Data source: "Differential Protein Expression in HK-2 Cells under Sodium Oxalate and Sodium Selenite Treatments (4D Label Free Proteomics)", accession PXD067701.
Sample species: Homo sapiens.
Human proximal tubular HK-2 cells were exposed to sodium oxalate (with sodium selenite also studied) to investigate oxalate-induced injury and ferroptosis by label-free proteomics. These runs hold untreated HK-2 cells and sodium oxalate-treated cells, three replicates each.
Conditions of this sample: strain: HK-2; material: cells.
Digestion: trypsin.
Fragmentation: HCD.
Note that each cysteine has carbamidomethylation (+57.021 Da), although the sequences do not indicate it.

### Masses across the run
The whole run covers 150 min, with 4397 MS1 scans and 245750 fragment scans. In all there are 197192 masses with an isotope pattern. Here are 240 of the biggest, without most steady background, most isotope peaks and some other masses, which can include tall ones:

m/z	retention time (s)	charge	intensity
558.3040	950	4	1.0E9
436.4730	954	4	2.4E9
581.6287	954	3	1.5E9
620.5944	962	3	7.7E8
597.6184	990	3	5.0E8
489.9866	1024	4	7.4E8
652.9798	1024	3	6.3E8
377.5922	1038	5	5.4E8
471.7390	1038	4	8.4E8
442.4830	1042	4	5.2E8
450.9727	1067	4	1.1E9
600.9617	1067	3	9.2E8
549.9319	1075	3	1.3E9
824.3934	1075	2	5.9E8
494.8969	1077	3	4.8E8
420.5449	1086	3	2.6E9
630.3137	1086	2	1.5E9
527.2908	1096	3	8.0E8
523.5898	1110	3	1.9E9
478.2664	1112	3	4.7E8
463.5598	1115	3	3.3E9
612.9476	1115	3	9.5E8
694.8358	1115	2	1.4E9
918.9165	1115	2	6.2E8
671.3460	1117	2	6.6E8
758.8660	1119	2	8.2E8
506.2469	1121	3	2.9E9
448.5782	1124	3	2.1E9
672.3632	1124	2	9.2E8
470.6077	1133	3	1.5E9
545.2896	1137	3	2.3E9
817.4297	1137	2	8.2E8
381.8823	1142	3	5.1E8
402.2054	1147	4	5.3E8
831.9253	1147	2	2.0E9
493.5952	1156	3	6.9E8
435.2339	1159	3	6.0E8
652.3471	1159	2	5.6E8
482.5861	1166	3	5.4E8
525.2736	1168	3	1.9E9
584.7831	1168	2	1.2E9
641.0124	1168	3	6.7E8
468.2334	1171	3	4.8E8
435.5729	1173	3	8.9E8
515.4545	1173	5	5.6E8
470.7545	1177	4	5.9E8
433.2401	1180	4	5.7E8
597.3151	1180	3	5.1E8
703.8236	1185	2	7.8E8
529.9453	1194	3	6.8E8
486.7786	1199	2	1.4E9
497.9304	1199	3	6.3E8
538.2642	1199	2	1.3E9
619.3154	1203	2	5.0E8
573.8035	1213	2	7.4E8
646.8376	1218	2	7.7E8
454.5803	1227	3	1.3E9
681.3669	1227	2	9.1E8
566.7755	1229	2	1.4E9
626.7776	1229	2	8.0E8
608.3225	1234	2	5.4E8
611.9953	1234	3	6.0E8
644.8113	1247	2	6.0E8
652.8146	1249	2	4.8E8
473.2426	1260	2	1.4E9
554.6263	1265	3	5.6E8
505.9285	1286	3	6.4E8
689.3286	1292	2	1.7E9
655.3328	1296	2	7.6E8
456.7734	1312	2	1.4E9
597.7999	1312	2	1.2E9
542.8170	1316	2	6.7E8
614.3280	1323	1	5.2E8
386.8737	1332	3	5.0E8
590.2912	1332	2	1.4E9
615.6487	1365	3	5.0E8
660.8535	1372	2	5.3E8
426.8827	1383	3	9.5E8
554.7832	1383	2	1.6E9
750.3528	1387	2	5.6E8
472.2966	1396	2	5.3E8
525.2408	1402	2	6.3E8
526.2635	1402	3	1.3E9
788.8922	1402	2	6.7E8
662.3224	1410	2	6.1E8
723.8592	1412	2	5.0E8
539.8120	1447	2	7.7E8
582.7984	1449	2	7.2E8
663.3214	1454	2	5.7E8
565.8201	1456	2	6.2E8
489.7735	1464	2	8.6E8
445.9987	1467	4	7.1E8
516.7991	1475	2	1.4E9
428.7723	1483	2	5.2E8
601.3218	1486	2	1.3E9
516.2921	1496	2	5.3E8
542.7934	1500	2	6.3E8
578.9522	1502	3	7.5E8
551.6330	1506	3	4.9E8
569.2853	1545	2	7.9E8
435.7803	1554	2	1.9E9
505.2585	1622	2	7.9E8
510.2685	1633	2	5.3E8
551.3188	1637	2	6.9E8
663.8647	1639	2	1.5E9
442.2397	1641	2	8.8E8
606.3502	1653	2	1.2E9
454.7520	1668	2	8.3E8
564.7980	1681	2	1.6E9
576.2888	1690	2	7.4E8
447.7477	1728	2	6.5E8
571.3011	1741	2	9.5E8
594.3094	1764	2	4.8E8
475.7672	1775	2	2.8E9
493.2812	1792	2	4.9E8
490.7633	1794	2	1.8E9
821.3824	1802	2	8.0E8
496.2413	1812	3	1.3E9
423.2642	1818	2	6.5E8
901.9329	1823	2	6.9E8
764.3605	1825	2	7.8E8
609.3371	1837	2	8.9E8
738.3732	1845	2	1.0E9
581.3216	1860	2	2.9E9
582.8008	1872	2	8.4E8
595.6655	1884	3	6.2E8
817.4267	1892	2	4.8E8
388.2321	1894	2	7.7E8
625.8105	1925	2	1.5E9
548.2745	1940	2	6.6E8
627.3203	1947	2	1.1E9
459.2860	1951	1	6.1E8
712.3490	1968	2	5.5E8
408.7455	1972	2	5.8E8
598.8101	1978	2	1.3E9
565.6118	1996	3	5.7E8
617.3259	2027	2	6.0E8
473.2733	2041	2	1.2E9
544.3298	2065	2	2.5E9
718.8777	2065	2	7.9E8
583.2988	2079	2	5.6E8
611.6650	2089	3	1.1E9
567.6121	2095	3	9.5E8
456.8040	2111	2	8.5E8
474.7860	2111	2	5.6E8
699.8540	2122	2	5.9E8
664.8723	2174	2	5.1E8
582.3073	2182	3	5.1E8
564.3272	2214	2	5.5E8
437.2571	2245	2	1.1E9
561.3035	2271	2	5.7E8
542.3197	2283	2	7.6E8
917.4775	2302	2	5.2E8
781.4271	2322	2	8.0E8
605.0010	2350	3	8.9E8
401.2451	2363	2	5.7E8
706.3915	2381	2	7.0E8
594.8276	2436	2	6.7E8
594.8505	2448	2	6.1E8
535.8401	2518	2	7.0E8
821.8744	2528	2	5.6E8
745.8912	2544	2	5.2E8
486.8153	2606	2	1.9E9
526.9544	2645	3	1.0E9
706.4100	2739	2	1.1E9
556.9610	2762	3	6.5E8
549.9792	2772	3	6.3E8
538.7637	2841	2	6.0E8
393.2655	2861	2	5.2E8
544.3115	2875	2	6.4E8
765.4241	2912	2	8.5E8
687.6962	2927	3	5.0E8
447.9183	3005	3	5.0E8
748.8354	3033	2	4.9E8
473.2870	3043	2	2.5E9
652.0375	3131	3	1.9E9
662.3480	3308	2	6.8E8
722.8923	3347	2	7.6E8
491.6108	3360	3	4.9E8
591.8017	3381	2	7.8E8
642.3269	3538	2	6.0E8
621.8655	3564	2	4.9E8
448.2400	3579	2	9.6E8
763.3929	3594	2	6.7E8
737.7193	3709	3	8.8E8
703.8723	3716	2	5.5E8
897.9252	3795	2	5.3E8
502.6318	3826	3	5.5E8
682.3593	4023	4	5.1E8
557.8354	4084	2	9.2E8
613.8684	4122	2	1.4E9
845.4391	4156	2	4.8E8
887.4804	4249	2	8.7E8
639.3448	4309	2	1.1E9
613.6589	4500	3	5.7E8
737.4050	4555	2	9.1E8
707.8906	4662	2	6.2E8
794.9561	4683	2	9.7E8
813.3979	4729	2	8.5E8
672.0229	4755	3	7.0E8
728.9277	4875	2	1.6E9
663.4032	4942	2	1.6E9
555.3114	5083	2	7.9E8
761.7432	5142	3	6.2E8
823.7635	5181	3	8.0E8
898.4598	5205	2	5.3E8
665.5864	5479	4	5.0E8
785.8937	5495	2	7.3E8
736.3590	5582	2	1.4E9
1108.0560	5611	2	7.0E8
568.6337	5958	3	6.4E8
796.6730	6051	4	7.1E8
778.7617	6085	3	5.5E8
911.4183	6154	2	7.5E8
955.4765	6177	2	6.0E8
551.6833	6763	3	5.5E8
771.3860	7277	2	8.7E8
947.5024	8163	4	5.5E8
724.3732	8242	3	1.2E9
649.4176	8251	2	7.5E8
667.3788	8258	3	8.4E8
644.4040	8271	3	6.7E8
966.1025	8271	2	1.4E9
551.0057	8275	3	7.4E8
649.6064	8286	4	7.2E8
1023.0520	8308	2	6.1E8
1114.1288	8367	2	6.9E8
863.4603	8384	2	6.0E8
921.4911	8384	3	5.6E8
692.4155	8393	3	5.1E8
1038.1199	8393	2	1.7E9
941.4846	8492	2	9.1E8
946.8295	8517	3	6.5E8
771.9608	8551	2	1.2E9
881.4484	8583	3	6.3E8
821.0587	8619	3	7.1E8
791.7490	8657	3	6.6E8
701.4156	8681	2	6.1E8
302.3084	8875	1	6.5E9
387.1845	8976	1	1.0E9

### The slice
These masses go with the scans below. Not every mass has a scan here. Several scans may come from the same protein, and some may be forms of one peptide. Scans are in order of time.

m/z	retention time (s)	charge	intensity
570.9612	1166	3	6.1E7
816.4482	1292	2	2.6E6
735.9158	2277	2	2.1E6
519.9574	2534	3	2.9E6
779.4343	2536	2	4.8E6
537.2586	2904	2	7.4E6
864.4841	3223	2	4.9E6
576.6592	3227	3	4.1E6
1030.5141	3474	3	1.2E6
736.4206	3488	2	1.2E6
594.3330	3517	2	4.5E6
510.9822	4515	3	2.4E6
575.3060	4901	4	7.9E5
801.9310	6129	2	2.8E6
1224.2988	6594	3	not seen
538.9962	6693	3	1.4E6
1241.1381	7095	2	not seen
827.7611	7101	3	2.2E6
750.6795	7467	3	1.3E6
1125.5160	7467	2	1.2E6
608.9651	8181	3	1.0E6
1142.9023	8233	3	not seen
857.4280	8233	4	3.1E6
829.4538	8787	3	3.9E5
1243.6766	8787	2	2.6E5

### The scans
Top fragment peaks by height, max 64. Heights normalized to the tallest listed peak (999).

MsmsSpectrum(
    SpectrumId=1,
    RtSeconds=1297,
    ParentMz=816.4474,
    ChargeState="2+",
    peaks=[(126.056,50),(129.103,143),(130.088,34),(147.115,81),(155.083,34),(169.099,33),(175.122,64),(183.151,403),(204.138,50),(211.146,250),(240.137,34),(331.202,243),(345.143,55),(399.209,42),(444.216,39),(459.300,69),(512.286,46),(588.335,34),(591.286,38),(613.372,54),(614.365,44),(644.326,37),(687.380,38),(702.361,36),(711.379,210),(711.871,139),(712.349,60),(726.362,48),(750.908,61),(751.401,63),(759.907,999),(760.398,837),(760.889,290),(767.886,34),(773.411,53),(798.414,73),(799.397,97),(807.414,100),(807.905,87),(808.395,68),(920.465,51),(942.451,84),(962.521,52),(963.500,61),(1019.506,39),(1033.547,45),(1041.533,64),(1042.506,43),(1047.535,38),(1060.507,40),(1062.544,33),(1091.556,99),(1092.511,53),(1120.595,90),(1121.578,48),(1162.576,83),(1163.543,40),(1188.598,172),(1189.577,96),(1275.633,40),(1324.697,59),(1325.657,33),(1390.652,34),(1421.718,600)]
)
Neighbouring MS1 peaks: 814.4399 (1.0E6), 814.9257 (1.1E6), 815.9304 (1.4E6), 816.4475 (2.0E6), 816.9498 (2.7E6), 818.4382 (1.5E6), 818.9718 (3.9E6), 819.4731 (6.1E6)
Putative IDs: {"LPPGFSASSTVEKPSK": "secure"}
Ion assignments:
* 129.10 = y_1-H2O
* 130.09 = y_1-NH3
* 147.12 = y_1
* 155.08 = internal PG
* 183.15 = a_2
* 211.15 = b_2
* 331.20 = y_3
* 399.21 = internal PPGF
* 459.30 = y_4
* 512.29 = b_5
* 588.34 = y_5
* 702.36 = y_14-H2O 2+
* 711.38 = y_14 2+
* 750.91 = y_15-H2O 2+
* 751.40 = y_15-NH3 2+
* 759.91 = y_15 2+
* 962.52 = y_9
* 1033.55 = y_10
* 1120.60 = y_11
* 1324.70 = y_13
* 1421.72 = y_14

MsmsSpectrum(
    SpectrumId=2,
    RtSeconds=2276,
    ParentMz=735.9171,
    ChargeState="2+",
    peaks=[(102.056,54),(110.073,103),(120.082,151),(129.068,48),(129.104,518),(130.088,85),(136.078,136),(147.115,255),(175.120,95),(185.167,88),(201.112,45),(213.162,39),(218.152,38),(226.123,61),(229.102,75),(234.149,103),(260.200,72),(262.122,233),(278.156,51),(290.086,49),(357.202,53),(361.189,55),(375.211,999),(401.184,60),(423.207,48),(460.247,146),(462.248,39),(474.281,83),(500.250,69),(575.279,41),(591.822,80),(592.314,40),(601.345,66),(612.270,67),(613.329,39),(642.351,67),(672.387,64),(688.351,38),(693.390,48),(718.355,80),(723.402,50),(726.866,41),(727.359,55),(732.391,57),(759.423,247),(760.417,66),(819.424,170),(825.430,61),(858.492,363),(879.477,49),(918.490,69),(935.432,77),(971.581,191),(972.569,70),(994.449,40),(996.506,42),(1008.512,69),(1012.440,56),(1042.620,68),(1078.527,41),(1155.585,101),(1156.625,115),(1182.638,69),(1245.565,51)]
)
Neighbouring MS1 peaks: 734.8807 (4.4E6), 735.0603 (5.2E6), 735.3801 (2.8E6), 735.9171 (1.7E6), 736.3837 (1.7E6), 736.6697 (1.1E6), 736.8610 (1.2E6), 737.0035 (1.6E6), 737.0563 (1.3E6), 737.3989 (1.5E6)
Putative IDs: {"VSQNAIVSAAGNIAR": "secure"}
Ion assignments:
* 175.12 = y_1
* 500.25 = b_5
* 601.35 = y_6
* 613.33 = b_6
* 672.39 = y_7
* 759.42 = y_8
* 858.49 = y_9
* 971.58 = y_10
* 1042.62 = y_11
* 1156.63 = y_12

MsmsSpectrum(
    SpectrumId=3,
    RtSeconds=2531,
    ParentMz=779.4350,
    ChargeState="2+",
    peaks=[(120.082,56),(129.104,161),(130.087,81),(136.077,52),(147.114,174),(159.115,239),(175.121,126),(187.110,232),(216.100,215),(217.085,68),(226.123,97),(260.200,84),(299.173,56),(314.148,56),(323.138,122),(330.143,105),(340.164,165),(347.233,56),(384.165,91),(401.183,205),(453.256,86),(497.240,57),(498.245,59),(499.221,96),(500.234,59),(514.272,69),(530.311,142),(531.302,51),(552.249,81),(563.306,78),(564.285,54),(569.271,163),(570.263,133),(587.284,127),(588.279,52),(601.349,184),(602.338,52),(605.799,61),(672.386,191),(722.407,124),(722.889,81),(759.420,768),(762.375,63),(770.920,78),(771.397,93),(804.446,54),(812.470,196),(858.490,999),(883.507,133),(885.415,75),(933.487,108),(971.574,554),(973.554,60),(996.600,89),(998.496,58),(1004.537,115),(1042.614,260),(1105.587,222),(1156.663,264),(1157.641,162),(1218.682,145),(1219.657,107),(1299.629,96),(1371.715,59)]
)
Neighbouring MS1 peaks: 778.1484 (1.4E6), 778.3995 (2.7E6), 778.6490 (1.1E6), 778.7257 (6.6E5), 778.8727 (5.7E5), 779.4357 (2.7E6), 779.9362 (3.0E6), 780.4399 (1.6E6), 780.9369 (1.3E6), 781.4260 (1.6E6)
Against scan 2, the neutral mass is about 87.04 Da heavier. Shared peaks include scan 2's y_1, y_6, y_7, y_8, y_9, y_10 and y_11. Shifted by that mass: that scan's b_5 to 587.28 (b_6 here).
Putative IDs: {"SVSQNAIVSAAGNIAR": "secure"}
Ion assignments:
* 159.12 = a_2
* 175.12 = y_1
* 187.11 = b_2
* 216.10 = internal SQ
* 299.17 = internal NAI
* 314.15 = internal QNA
* 330.14 = internal SQN
* 401.18 = internal SQNA
* 499.22 = b_5-NH3
* 530.31 = y_5
* 569.27 = b_6-H2O
* 570.26 = b_6-NH3
* 587.28 = b_6
* 601.35 = y_6
* 672.39 = y_7
* 759.42 = y_8
* 770.92 = precursor-NH3 2+
* 858.49 = y_9
* 971.57 = y_10
* 1042.61 = y_11
* 1156.66 = y_12

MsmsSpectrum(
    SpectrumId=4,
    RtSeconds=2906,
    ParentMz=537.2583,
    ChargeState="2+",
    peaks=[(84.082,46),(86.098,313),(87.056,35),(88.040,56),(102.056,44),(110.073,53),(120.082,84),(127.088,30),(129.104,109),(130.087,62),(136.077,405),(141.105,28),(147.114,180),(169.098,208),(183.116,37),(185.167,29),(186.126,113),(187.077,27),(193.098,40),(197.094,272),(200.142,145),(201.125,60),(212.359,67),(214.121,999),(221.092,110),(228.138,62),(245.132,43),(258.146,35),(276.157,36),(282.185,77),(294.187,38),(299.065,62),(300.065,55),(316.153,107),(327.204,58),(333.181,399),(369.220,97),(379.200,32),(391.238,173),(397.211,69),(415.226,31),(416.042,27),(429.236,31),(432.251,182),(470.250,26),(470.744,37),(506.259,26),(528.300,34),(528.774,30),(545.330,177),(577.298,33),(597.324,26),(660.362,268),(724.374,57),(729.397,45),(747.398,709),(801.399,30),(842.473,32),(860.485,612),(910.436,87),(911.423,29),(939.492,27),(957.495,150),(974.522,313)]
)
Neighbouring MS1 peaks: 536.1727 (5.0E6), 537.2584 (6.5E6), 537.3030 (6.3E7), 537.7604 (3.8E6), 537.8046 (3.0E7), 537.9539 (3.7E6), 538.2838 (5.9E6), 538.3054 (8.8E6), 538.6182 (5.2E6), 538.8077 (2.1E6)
Putative IDs: {"YGEFADPFK": "probable"}
Ion assignments:
* 84.08 = Imm-K-NH3
* 88.04 = Imm-D
* 102.06 = Imm-E
* 120.08 = Imm-F
* 129.10 = y_1-H2O
* 130.09 = y_1-NH3
* 136.08 = Imm-Y
* 147.11 = y_1
* 193.10 = a_2
* 221.09 = b_2
* 294.19 = y_2
* 391.24 = y_3
* 506.26 = y_4
* 577.30 = y_5
* 724.37 = y_6
* 910.44 = y_8

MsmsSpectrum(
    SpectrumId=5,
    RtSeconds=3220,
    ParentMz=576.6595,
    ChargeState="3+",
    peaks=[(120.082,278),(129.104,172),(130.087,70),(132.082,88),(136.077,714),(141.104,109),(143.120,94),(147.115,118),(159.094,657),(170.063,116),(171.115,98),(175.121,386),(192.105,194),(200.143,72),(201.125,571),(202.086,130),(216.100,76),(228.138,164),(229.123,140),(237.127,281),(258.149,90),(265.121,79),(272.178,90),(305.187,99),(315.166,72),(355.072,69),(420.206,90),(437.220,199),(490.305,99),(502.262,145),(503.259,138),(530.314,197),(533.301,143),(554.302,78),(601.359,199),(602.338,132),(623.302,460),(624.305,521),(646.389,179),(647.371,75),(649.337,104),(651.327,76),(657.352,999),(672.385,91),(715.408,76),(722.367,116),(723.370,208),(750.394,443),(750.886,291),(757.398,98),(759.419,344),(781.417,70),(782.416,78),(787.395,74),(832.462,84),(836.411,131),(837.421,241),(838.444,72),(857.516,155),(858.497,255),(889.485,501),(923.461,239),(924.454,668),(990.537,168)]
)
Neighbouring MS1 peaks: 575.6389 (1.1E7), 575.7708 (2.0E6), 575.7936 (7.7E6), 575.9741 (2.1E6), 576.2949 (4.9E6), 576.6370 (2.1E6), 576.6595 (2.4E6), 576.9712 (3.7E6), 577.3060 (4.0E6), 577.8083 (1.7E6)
Compared with scan 3, this peptide measures about 170.10 Da heavier. The peaks in common include scan 3's y_1, y_5, y_6, y_7, y_8 and y_9. Moved by the same mass: scan 3's b_6 to 757.40 (b_8 here).
Putative IDs: {"VASVSQNAIVSAAGNIAR": "probable"}
Ion assignments:
* 143.12 = a_2
* 171.12 = b_2
* 175.12 = y_1
* 258.15 = b_3
* 530.31 = y_5
* 554.30 = b_6-H2O
* 601.36 = y_6
* 672.39 = y_7
* 757.40 = b_8
* 759.42 = y_8
* 858.50 = y_9

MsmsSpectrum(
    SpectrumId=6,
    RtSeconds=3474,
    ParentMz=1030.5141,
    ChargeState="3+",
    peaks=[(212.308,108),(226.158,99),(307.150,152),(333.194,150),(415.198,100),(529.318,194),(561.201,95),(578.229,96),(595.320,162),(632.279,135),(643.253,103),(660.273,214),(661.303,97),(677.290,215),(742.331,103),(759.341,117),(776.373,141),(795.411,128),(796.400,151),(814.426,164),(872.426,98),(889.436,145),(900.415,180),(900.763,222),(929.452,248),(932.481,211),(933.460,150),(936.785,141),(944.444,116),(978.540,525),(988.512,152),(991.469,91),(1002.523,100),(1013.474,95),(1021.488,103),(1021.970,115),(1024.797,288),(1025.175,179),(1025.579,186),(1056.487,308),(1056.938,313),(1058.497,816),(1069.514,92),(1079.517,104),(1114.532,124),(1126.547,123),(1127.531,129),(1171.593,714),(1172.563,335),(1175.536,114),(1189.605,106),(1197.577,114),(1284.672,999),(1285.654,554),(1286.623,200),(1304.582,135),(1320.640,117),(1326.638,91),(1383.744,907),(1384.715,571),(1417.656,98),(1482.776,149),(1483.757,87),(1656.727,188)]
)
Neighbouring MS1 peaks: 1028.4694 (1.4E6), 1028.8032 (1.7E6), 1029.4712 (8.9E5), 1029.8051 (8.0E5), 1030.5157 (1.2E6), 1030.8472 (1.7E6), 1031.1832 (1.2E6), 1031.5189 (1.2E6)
Putative IDs: {"KPGPPVLSSDPNMLSNEEAGHHFEQMLK": "probable"}
Ion assignments:
* 226.16 = b_2
* 595.32 = b_12 2+
* 795.41 = y_6
* 932.48 = y_7
* 978.54 = b_10
* 1056.49 = y_18 2+
* 1069.51 = y_8
* 1079.52 = b_21 2+
* 1126.55 = y_9
* 1171.59 = b_12-H2O
* 1189.61 = b_12
* 1197.58 = y_10
* 1320.64 = b_13
* 1326.64 = y_11
* 1656.73 = y_14
Another precursor seems to contribute: FDSNNVVLIEDNGNPVGTR [z=2] - b_6 677.29, y_9 929.45, b_9 1002.52, b_13 1417.66

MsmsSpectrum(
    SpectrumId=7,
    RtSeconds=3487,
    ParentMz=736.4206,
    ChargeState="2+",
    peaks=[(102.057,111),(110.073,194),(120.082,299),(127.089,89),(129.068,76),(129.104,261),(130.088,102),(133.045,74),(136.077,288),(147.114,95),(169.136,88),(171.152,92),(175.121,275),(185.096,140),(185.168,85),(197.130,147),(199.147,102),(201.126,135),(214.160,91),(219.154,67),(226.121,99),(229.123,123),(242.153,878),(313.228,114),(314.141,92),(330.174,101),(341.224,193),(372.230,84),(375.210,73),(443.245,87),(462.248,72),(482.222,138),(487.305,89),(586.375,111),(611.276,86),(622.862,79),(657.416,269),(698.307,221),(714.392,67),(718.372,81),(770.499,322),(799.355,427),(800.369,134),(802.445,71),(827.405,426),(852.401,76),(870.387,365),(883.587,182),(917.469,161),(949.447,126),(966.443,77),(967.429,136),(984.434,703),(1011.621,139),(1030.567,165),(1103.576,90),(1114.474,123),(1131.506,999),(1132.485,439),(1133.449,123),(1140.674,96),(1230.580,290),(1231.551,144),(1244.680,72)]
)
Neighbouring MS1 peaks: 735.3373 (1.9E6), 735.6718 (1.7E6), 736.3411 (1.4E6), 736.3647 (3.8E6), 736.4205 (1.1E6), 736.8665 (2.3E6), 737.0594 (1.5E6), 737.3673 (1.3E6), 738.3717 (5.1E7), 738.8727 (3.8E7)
Putative IDs: {"TTEEQLLAVQAIR": "probable"}
Ion assignments:
* 102.06 = Imm-E
* 175.12 = y_1
* 185.10 = b_2-H2O
* 314.14 = b_3-H2O
* 487.31 = y_4
* 586.38 = y_5
* 657.42 = y_6
* 770.50 = y_7
* 883.59 = y_8

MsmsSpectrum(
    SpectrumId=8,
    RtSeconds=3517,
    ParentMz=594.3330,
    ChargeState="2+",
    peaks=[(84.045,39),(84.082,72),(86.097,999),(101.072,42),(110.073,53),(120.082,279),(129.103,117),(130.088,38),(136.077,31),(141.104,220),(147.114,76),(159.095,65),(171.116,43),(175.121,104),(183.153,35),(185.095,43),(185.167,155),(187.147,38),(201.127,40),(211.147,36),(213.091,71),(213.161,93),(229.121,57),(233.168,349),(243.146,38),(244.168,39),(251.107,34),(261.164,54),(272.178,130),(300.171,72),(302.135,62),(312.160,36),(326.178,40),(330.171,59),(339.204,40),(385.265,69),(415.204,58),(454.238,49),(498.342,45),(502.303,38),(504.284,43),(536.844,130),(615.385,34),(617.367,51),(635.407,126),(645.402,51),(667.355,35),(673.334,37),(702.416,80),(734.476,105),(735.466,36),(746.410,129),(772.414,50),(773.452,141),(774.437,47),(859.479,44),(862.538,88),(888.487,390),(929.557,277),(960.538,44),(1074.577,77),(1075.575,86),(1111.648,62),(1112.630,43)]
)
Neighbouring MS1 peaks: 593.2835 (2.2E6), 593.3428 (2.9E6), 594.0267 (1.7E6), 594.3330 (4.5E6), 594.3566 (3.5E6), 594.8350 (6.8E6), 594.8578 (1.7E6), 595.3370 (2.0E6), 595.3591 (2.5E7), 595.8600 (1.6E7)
Putative IDs: {"IWDASLVVER": "secure"}
Ion assignments:
* 84.05 = Imm-E-H2O
* 86.10 = Imm-L/I
* 159.10 = Imm-W
* 175.12 = y_1
* 272.18 = a_2
* 300.17 = b_2
* 415.20 = b_3
* 502.30 = y_4
* 615.39 = y_5
* 702.42 = y_6
* 773.45 = y_7
* 888.49 = y_8
* 1074.58 = y_9
* 1075.58 = y_9 iso1

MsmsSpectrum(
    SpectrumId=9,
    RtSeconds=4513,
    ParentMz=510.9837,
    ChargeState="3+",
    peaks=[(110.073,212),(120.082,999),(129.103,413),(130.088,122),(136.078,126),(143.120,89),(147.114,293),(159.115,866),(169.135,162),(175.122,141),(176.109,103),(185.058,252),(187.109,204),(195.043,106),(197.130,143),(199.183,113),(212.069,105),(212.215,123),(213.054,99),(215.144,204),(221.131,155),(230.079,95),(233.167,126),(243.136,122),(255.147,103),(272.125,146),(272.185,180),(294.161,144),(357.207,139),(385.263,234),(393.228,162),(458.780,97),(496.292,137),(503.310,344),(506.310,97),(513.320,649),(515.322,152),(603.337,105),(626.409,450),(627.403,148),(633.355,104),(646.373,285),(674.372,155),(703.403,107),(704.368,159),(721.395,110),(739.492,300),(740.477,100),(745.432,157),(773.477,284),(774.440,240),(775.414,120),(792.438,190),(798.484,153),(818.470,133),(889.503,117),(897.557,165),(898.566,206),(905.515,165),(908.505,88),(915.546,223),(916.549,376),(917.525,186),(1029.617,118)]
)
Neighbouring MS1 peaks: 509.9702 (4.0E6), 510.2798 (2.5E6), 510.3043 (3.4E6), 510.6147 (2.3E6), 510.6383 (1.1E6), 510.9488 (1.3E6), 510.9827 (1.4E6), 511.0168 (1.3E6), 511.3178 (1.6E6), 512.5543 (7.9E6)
Putative IDs: {"GVHVLQSALLQLPR": "secure"}
Ion assignments:
* 110.07 = Imm-H
* 129.10 = a_2
* 175.12 = y_1
* 255.15 = y_2-NH3
* 294.16 = b_3
* 385.26 = y_3
* 393.23 = b_4
* 496.29 = y_4-NH3
* 506.31 = b_5
* 513.32 = y_4
* 626.41 = y_5
* 703.40 = b_7-H2O
* 704.37 = b_7-NH3
* 721.40 = b_7
* 739.49 = y_6
* 774.44 = b_8-H2O
* 775.41 = b_8-NH3
* 792.44 = b_8
* 897.56 = y_8
* 905.52 = b_9

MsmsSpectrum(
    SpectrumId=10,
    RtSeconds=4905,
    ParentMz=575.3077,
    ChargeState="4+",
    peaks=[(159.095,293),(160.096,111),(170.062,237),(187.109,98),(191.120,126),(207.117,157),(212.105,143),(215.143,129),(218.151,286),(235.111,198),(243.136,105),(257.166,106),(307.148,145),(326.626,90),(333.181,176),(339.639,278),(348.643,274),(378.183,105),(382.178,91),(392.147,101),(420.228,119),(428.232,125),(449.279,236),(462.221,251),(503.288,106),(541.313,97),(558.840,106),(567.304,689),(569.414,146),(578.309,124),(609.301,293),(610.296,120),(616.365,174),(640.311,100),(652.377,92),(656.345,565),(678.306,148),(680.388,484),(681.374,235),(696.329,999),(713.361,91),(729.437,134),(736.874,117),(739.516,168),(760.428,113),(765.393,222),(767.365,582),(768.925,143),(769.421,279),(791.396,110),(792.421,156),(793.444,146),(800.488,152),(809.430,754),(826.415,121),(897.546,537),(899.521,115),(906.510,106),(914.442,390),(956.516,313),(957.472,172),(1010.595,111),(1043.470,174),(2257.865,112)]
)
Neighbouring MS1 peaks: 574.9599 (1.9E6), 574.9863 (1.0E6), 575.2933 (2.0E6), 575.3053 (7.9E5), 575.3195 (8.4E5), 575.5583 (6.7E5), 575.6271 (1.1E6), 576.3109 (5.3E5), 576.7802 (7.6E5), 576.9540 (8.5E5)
Putative IDs: {"GRDVLDLGCNVGHLTLSIACK": "probable"}
Ion assignments:
* 307.15 = y_2
* 378.18 = y_3
* 428.23 = b_4
* 541.31 = b_5
* 578.31 = y_5
* 656.35 = b_6
* 736.87 = y_13 2+
* 765.39 = y_14 2+
* 769.42 = b_7
* 792.42 = y_7
* 809.43 = b_8-NH3

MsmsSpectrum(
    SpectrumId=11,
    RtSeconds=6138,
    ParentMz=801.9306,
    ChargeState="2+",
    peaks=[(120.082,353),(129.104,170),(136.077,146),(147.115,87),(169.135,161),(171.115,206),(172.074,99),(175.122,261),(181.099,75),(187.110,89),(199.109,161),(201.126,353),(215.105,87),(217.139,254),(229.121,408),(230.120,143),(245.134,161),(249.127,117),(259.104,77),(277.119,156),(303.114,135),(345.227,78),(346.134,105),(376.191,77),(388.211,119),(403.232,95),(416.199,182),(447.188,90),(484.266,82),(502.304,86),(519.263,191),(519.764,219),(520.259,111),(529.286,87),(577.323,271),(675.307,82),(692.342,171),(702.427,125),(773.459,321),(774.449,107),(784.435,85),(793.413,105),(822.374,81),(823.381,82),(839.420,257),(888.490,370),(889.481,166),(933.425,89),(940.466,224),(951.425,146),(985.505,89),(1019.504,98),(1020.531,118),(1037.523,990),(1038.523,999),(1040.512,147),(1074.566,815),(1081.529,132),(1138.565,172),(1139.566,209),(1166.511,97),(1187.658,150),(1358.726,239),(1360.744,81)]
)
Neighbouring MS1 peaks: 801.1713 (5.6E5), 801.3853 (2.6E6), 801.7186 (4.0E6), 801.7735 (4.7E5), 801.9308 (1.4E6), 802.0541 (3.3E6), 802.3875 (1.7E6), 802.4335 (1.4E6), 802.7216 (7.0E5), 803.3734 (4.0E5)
Compared with scan 8, the neutral mass is about 415.20 Da heavier. The peaks in common include scan 8's y_1, y_4, y_6, y_7, y_8 and y_9.
Putative IDs: {"IMGNIWDASLVVER": "secure"}
Ion assignments:
* 175.12 = y_1
* 217.14 = a_2
* 245.13 = b_2
* 303.11 = internal MGN
* 403.23 = y_3
* 416.20 = b_4
* 502.30 = y_4
* 529.29 = b_5
* 702.43 = y_6
* 773.46 = y_7
* 793.41 = precursor-NH3 2+
* 888.49 = y_8
* 1074.57 = y_9
* 1187.66 = y_10
* 1358.73 = y_12
Another precursor seems to contribute: VEFETSEEVDVTPTFDTMGLR [z=3] - b_2 229.12, y_3 345.23, b_3 376.19, y_5 577.32, y_6 692.34, y_7 839.42, y_8 940.47, y_9 1037.52, y_10 1138.57

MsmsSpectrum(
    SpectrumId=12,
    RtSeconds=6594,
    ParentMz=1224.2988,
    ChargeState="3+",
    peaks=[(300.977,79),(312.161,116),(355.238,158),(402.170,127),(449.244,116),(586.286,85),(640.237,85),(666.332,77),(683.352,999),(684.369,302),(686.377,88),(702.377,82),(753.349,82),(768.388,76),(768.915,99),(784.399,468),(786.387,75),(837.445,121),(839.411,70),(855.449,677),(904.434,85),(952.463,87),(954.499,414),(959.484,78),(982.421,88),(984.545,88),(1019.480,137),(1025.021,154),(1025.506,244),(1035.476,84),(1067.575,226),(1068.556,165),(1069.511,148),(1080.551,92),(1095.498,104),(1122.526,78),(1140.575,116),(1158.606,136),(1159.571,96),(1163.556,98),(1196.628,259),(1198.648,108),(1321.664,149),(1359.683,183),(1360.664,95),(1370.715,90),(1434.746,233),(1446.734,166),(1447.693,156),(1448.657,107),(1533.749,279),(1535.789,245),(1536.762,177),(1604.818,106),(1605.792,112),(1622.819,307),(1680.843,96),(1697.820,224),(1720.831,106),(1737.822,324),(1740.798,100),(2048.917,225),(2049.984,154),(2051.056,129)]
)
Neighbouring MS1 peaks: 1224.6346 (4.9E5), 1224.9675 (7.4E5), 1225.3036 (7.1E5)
Putative IDs: {"IQLKPEQFSSYLTSPDVGFSSYELVATPHNTSK": "secure"}
Ion assignments:
* 355.24 = b_3
* 449.24 = y_4
* 586.29 = y_5
* 666.33 = y_6-NH3
* 683.35 = y_6
* 784.40 = y_7
* 954.50 = y_9
* 984.55 = b_8
* 1067.58 = y_10
* 1158.61 = b_10
* 1196.63 = y_11
* 1321.66 = b_11
* 1359.68 = y_12
* 1434.75 = b_12
* 1446.73 = y_13
* 1533.75 = y_14
* 1535.79 = b_13
* 1604.82 = b_14-H2O
* 1605.79 = b_14-NH3
* 1622.82 = b_14
* 1680.84 = y_15
* 1720.83 = y_16-NH3
* 1737.82 = y_16

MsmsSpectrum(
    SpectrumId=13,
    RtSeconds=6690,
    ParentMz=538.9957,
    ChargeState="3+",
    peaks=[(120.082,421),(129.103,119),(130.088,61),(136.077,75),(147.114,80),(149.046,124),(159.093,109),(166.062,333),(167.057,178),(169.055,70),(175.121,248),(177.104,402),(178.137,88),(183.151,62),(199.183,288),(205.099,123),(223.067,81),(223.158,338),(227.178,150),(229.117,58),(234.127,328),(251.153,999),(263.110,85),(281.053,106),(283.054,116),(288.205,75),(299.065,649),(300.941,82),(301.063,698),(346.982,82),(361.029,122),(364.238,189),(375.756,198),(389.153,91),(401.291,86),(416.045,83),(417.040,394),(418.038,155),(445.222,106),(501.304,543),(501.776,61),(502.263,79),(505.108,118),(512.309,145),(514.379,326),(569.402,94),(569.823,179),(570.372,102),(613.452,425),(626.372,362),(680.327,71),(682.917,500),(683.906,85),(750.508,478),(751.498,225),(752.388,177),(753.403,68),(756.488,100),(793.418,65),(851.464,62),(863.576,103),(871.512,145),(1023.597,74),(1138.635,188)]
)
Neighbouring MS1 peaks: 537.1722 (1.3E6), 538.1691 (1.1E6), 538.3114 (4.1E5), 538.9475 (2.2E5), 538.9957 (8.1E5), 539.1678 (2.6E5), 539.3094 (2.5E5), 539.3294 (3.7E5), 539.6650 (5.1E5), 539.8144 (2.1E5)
Putative IDs: {"LHLLDCIHVLLIR": "secure"}
Ion assignments:
* 175.12 = y_1
* 223.16 = a_2
* 251.15 = b_2
* 288.21 = y_2
* 364.24 = b_3
* 375.76 = y_6 2+
* 389.15 = internal LDC
* 401.29 = y_3
* 501.78 = b_8 2+
* 512.31 = y_8 2+
* 514.38 = y_4
* 569.82 = y_9 2+
* 613.45 = y_5
* 626.37 = y_10 2+
* 682.92 = y_11 2+
* 750.51 = y_6
* 752.39 = b_6
* 863.58 = y_7
* 1023.60 = y_8
* 1138.64 = y_9

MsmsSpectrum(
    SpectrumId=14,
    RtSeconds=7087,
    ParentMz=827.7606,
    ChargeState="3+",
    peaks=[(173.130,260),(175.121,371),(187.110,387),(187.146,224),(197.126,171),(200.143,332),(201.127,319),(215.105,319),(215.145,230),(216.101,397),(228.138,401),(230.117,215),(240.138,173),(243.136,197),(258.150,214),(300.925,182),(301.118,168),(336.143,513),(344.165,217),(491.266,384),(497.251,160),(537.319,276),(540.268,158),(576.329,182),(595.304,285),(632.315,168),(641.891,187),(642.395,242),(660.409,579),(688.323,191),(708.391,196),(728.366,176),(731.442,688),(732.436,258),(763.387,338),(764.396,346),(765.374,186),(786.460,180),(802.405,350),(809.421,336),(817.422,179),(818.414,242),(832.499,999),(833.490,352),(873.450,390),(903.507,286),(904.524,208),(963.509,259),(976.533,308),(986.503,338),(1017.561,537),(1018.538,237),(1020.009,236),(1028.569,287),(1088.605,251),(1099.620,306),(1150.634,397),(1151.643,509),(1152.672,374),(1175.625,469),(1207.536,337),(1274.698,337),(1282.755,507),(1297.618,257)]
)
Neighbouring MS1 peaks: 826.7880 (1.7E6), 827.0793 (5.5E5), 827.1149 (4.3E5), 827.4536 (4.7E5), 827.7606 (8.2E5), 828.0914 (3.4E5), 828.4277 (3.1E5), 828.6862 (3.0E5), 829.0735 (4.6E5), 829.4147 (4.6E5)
Putative IDs: {"GMFLSQEDVEAVSANATAATTVLR": "probable"}
Ion assignments:
* 175.12 = y_1
* 336.14 = b_3
* 642.40 = y_6-H2O
* 660.41 = y_6
* 731.44 = y_7
* 832.50 = y_8
* 1017.56 = y_10
* 1088.61 = y_11
* 1175.63 = y_12
* 1207.54 = b_11
* 1274.70 = y_13

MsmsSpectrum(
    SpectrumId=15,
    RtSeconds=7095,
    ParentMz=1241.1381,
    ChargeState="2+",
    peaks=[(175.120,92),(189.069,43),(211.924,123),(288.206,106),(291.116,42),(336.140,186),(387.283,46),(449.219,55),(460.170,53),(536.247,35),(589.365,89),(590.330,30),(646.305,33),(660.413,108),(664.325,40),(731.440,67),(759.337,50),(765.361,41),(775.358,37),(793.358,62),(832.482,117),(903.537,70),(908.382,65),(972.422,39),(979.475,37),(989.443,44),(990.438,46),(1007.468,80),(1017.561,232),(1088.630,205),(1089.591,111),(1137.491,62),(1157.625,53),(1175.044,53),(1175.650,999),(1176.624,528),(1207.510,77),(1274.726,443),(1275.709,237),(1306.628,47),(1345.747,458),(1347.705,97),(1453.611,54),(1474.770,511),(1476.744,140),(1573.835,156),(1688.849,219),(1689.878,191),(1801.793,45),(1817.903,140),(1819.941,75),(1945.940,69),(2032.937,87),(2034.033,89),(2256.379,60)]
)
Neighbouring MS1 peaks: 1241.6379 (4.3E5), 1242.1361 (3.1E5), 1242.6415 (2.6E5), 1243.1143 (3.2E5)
Same neutral mass as scan 14, in a different charge state and at about the same time. Recurring here: that scan's b_11, y_1, y_6, y_7, y_8, y_10, y_12 and y_13.
Putative IDs: {"GMFLSQEDVEAVSANATAATTVLR": "secure"}
Ion assignments:
* 175.12 = y_1
* 189.07 = b_2
* 288.21 = y_2
* 336.14 = b_3
* 449.22 = b_4
* 460.17 = internal SQED
* 536.25 = b_5
* 589.37 = y_5
* 646.31 = b_6-H2O
* 660.41 = y_6
* 664.33 = b_6
* 731.44 = y_7
* 765.36 = a_7
* 775.36 = b_7-H2O
* 793.36 = b_7
* 832.48 = y_8
* 903.54 = y_9
* 908.38 = b_8
* 989.44 = b_9-H2O
* 990.44 = b_9-NH3
* 1007.47 = b_9
* 1017.56 = y_10
* 1157.63 = y_12-H2O
* 1175.65 = y_12
* 1207.51 = b_11
* 1274.73 = y_13
* 1345.75 = y_14
* 1474.77 = y_15
* 1573.84 = y_16
* 1688.85 = y_17
* 1817.90 = y_18

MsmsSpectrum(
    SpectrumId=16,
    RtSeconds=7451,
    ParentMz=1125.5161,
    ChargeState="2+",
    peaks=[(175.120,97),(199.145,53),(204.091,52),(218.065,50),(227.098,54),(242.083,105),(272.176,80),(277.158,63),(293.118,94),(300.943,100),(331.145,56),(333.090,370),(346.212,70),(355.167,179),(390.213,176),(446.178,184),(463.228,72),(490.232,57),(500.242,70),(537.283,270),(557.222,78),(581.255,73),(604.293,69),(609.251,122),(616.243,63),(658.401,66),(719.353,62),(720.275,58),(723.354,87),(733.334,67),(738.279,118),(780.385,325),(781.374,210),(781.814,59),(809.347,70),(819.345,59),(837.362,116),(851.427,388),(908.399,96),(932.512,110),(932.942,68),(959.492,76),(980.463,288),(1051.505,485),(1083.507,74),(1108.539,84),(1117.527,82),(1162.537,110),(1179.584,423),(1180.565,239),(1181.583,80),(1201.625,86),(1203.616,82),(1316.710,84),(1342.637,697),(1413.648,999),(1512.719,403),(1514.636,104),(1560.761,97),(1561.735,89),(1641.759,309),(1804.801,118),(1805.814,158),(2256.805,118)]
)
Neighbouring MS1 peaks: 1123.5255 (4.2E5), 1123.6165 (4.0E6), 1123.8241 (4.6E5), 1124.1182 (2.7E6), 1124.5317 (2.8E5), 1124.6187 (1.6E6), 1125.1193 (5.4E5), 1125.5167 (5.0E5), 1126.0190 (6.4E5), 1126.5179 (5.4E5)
Putative IDs: {"DGCLYEVAYQAEAGWFSQR": "secure"}
Ion assignments:
* 175.12 = y_1
* 277.16 = internal LY
* 293.12 = internal YE
* 331.15 = internal GCL
* 333.09 = b_3
* 390.21 = y_3
* 446.18 = b_4
* 537.28 = y_4
* 720.28 = b_6-H2O
* 723.35 = y_5
* 738.28 = b_6
* 780.39 = y_6
* 819.35 = b_7-H2O
* 837.36 = b_7
* 851.43 = y_7
* 908.40 = b_8
* 980.46 = y_8
* 1051.51 = y_9
* 1162.54 = y_10-NH3
* 1179.58 = y_10
* 1342.64 = y_11
* 1413.65 = y_12
* 1512.72 = y_13
* 1641.76 = y_14
* 1804.80 = y_15
* 1805.81 = y_15 iso1

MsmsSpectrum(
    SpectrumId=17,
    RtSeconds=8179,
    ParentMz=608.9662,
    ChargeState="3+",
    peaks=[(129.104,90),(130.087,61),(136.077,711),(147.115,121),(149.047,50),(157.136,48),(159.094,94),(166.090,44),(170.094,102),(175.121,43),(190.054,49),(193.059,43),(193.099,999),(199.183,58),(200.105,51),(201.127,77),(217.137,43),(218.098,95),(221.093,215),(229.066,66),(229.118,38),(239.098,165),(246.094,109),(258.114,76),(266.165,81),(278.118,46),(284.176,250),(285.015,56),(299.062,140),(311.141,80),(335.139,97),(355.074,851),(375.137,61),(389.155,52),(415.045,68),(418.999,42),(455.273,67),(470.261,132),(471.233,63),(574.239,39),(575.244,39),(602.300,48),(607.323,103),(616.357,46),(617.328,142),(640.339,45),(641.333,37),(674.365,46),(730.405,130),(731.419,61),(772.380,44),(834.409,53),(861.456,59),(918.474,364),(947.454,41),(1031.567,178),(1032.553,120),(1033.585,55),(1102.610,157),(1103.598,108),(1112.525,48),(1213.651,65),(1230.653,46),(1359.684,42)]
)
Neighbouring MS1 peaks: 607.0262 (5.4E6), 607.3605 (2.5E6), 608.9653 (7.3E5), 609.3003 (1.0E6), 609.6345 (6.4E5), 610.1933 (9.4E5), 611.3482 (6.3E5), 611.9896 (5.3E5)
Putative IDs: {"GYNMEQALGMLFWHK": "secure"}
Ion assignments:
* 129.10 = y_1-H2O
* 130.09 = y_1-NH3
* 136.08 = Imm-Y
* 147.12 = y_1
* 159.09 = Imm-W
* 193.10 = a_2
* 200.11 = internal QA
* 218.10 = internal NM-CO
* 221.09 = b_2
* 246.09 = internal NM
* 258.11 = internal EQ
* 266.17 = y_2-H2O
* 278.12 = internal YN
* 284.18 = y_2
* 335.14 = b_3
* 375.14 = internal NME
* 389.16 = internal MEQ
* 470.26 = y_3
* 607.32 = y_10-NH3 2+
* 617.33 = y_4
* 730.41 = y_5
* 861.46 = y_6
* 918.47 = y_7
* 1031.57 = y_8
* 1102.61 = y_9
* 1213.65 = y_10-NH3
* 1230.65 = y_10
* 1359.68 = y_11

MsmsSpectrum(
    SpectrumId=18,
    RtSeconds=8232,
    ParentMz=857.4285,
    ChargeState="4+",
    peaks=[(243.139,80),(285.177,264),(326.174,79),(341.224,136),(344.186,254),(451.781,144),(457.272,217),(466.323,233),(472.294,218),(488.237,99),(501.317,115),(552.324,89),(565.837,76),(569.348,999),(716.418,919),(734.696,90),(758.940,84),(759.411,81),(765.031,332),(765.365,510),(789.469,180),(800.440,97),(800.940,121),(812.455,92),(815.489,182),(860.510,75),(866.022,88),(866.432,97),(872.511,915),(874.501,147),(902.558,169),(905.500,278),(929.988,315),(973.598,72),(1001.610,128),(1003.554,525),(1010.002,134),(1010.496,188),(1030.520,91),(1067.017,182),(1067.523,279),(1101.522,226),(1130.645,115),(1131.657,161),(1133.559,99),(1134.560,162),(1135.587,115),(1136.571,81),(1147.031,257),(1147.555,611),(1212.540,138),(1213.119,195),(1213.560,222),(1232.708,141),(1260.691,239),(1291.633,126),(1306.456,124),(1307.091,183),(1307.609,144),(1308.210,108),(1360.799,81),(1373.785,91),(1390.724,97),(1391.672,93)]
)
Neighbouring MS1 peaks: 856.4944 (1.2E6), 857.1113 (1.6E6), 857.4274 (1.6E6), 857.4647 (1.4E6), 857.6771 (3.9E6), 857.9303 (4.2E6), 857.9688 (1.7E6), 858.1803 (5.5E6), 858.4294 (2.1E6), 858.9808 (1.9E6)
Putative IDs: {"RVPLPPELVEQFGHMQCNCMMGVFPPISR": "secure"}
Ion assignments:
* 285.18 = y_5 2+
* 451.78 = b_8 2+
* 466.32 = b_4
* 472.29 = y_4
* 501.32 = b_9 2+
* 552.32 = y_5-NH3
* 565.84 = b_10 2+
* 569.35 = y_5
* 716.42 = y_6
* 765.03 = b_19 3+
* 765.37 = b_19 3+ iso1
* 789.47 = b_7
* 800.44 = b_14 2+
* 800.94 = b_14 2+ iso1
* 815.49 = y_7
* 872.51 = y_8
* 902.56 = b_8
* 929.99 = b_16 2+
* 1001.61 = b_9
* 1003.55 = y_9
* 1010.00 = b_17 2+
* 1010.50 = b_17 2+ iso1
* 1067.02 = b_18 2+
* 1067.52 = b_18 2+ iso1
* 1130.65 = b_10
* 1131.66 = b_10 iso1
* 1134.56 = y_10
* 1147.03 = b_19 2+
* 1212.54 = b_20 2+

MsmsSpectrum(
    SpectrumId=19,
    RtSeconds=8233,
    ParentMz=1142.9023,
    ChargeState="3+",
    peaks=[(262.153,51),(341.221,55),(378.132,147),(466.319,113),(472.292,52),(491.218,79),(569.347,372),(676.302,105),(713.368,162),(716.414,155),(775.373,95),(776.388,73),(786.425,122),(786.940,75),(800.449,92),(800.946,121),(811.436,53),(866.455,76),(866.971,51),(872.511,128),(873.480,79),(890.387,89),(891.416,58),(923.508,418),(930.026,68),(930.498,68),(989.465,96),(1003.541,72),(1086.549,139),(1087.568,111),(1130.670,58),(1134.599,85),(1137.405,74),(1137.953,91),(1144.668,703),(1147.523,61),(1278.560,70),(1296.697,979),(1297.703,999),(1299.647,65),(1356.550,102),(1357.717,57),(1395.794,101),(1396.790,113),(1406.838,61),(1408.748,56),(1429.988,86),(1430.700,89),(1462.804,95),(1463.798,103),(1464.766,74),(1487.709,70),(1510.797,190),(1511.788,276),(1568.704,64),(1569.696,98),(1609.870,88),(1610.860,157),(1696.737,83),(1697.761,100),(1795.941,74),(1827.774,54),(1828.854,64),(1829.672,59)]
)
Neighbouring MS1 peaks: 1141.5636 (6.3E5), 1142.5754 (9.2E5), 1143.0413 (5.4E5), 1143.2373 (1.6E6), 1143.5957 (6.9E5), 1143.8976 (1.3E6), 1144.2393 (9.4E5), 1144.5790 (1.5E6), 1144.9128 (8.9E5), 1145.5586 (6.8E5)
The same neutral mass as scan 18, at another charge and at about the same time. Shared peaks include that scan's b_4, b_10, b_14 2+, y_4, y_5, y_6, y_8 and y_9.
Putative IDs: {"RVPLPPELVEQFGHMQCNCMMGVFPPISR": "probable"}
Ion assignments:
* 262.15 = y_2
* 466.32 = b_4
* 472.29 = y_4
* 569.35 = y_5
* 716.41 = y_6
* 800.45 = b_14 2+
* 800.95 = b_14 2+ iso1
* 872.51 = y_8
* 1003.54 = y_9
* 1130.67 = b_10
* 1134.60 = y_10
* 1462.80 = b_13
* 1463.80 = b_13 iso1
* 1568.70 = y_13
* 1569.70 = y_13 iso1
* 1696.74 = y_14
* 1827.77 = y_15

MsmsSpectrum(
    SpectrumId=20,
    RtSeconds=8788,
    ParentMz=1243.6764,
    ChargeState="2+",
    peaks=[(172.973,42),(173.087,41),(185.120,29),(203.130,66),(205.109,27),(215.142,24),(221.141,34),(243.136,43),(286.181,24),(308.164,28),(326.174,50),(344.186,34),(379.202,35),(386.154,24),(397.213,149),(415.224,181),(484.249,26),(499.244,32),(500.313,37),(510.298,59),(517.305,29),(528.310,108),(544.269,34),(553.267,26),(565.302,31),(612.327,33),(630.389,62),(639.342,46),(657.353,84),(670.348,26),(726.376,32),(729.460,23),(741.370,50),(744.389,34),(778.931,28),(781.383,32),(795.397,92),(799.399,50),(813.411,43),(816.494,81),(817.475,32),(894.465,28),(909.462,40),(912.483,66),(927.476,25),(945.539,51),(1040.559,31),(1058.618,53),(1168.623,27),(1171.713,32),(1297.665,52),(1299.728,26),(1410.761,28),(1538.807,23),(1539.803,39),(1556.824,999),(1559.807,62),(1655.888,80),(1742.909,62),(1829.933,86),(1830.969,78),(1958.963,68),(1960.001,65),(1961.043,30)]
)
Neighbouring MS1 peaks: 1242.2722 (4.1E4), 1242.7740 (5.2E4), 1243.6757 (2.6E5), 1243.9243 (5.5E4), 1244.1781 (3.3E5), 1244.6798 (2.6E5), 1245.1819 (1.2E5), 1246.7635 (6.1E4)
Putative IDs: {"EITAIESSVPCQLLESVLQELK": "secure"}
Ion assignments:
* 215.14 = a_2
* 243.14 = b_2
* 286.18 = internal ITA
* 326.17 = b_3-H2O
* 344.19 = b_3
* 386.15 = internal PCQ
* 397.21 = b_4-H2O
* 415.22 = b_4
* 500.31 = a_5
* 510.30 = b_5-H2O
* 517.31 = y_4
* 528.31 = b_5
* 612.33 = internal PCQLL
* 630.39 = y_5
* 639.34 = b_6-H2O
* 657.35 = b_6
* 726.38 = b_7-H2O
* 729.46 = y_6
* 741.37 = internal PCQLLE
* 744.39 = b_7
* 778.93 = y_13 2+
* 813.41 = b_8-H2O
* 816.49 = y_7
* 912.48 = b_9-H2O
* 945.54 = y_8
* 1058.62 = y_9
* 1171.71 = y_10

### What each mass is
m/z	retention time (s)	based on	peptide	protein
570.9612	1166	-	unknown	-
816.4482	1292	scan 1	LPPGFSASSTVEKPSK	NUP155
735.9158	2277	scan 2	VSQNAIVSAAGNIAR	NUP155
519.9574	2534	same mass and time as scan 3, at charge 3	SVSQNAIVSAAGNIAR	NUP155
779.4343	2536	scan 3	SVSQNAIVSAAGNIAR	NUP155
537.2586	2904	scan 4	YGEFADPFK	NUP155
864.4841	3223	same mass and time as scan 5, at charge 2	VASVSQNAIVSAAGNIAR	NUP155
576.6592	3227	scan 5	VASVSQNAIVSAAGNIAR	NUP155
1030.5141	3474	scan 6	KPGPPVLSSDPNMLSNEEAGHHFEQMLK	NUP155
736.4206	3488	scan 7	TTEEQLLAVQAIR	RCOR1
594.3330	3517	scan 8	IWDASLVVER	NUP155
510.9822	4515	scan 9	GVHVLQSALLQLPR	NOP9
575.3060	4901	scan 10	GRDVLDLGCNVGHLTLSIACK	MEPCE
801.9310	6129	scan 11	IMGNIWDASLVVER	NUP155
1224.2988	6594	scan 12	IQLKPEQFSSYLTSPDVGFSSYELVATPHNTSK	MEPCE
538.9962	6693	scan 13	LHLLDCIHVLLIR	NUP155
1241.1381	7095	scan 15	GMFLSQEDVEAVSANATAATTVLR	RCOR1
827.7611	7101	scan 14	GMFLSQEDVEAVSANATAATTVLR	RCOR1
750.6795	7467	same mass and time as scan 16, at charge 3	DGCLYEVAYQAEAGWFSQR	NUP155
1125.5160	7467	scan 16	DGCLYEVAYQAEAGWFSQR	NUP155
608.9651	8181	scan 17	GYNMEQALGMLFWHK	RCOR1
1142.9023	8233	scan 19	RVPLPPELVEQFGHMQCNCMMGVFPPISR	NUP155
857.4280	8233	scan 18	RVPLPPELVEQFGHMQCNCMMGVFPPISR	NUP155
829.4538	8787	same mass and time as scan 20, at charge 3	EITAIESSVPCQLLESVLQELK	NUP155
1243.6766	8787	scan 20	EITAIESSVPCQLLESVLQELK	NUP155

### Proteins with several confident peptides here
- Scans 1, 2, 3, 4, 5, 6, 8, 11, 13, 16, 18, 19 and 20: 12 peptides of Nuclear pore complex protein Nup155 (NUP155, O75694). These scans cover residues 86-114, 232-250, 315-332, 392-407, 673-686, 694-715, 998-1025, 1189-1197 and 1321-1333 of its 1391 residues.
- Scans 7, 14, 15 and 17: 3 peptides of REST corepressor 1 (RCOR1, Q9UKL0). These scans cover residues 161-175, 316-339 and 387-399 of its 485 residues.
- Scans 10 and 12: 2 peptides of 7SK snRNA methylphosphate capping enzyme (MEPCE, Q7L2J0). These scans cover residues 444-464 and 640-672 of its 689 residues.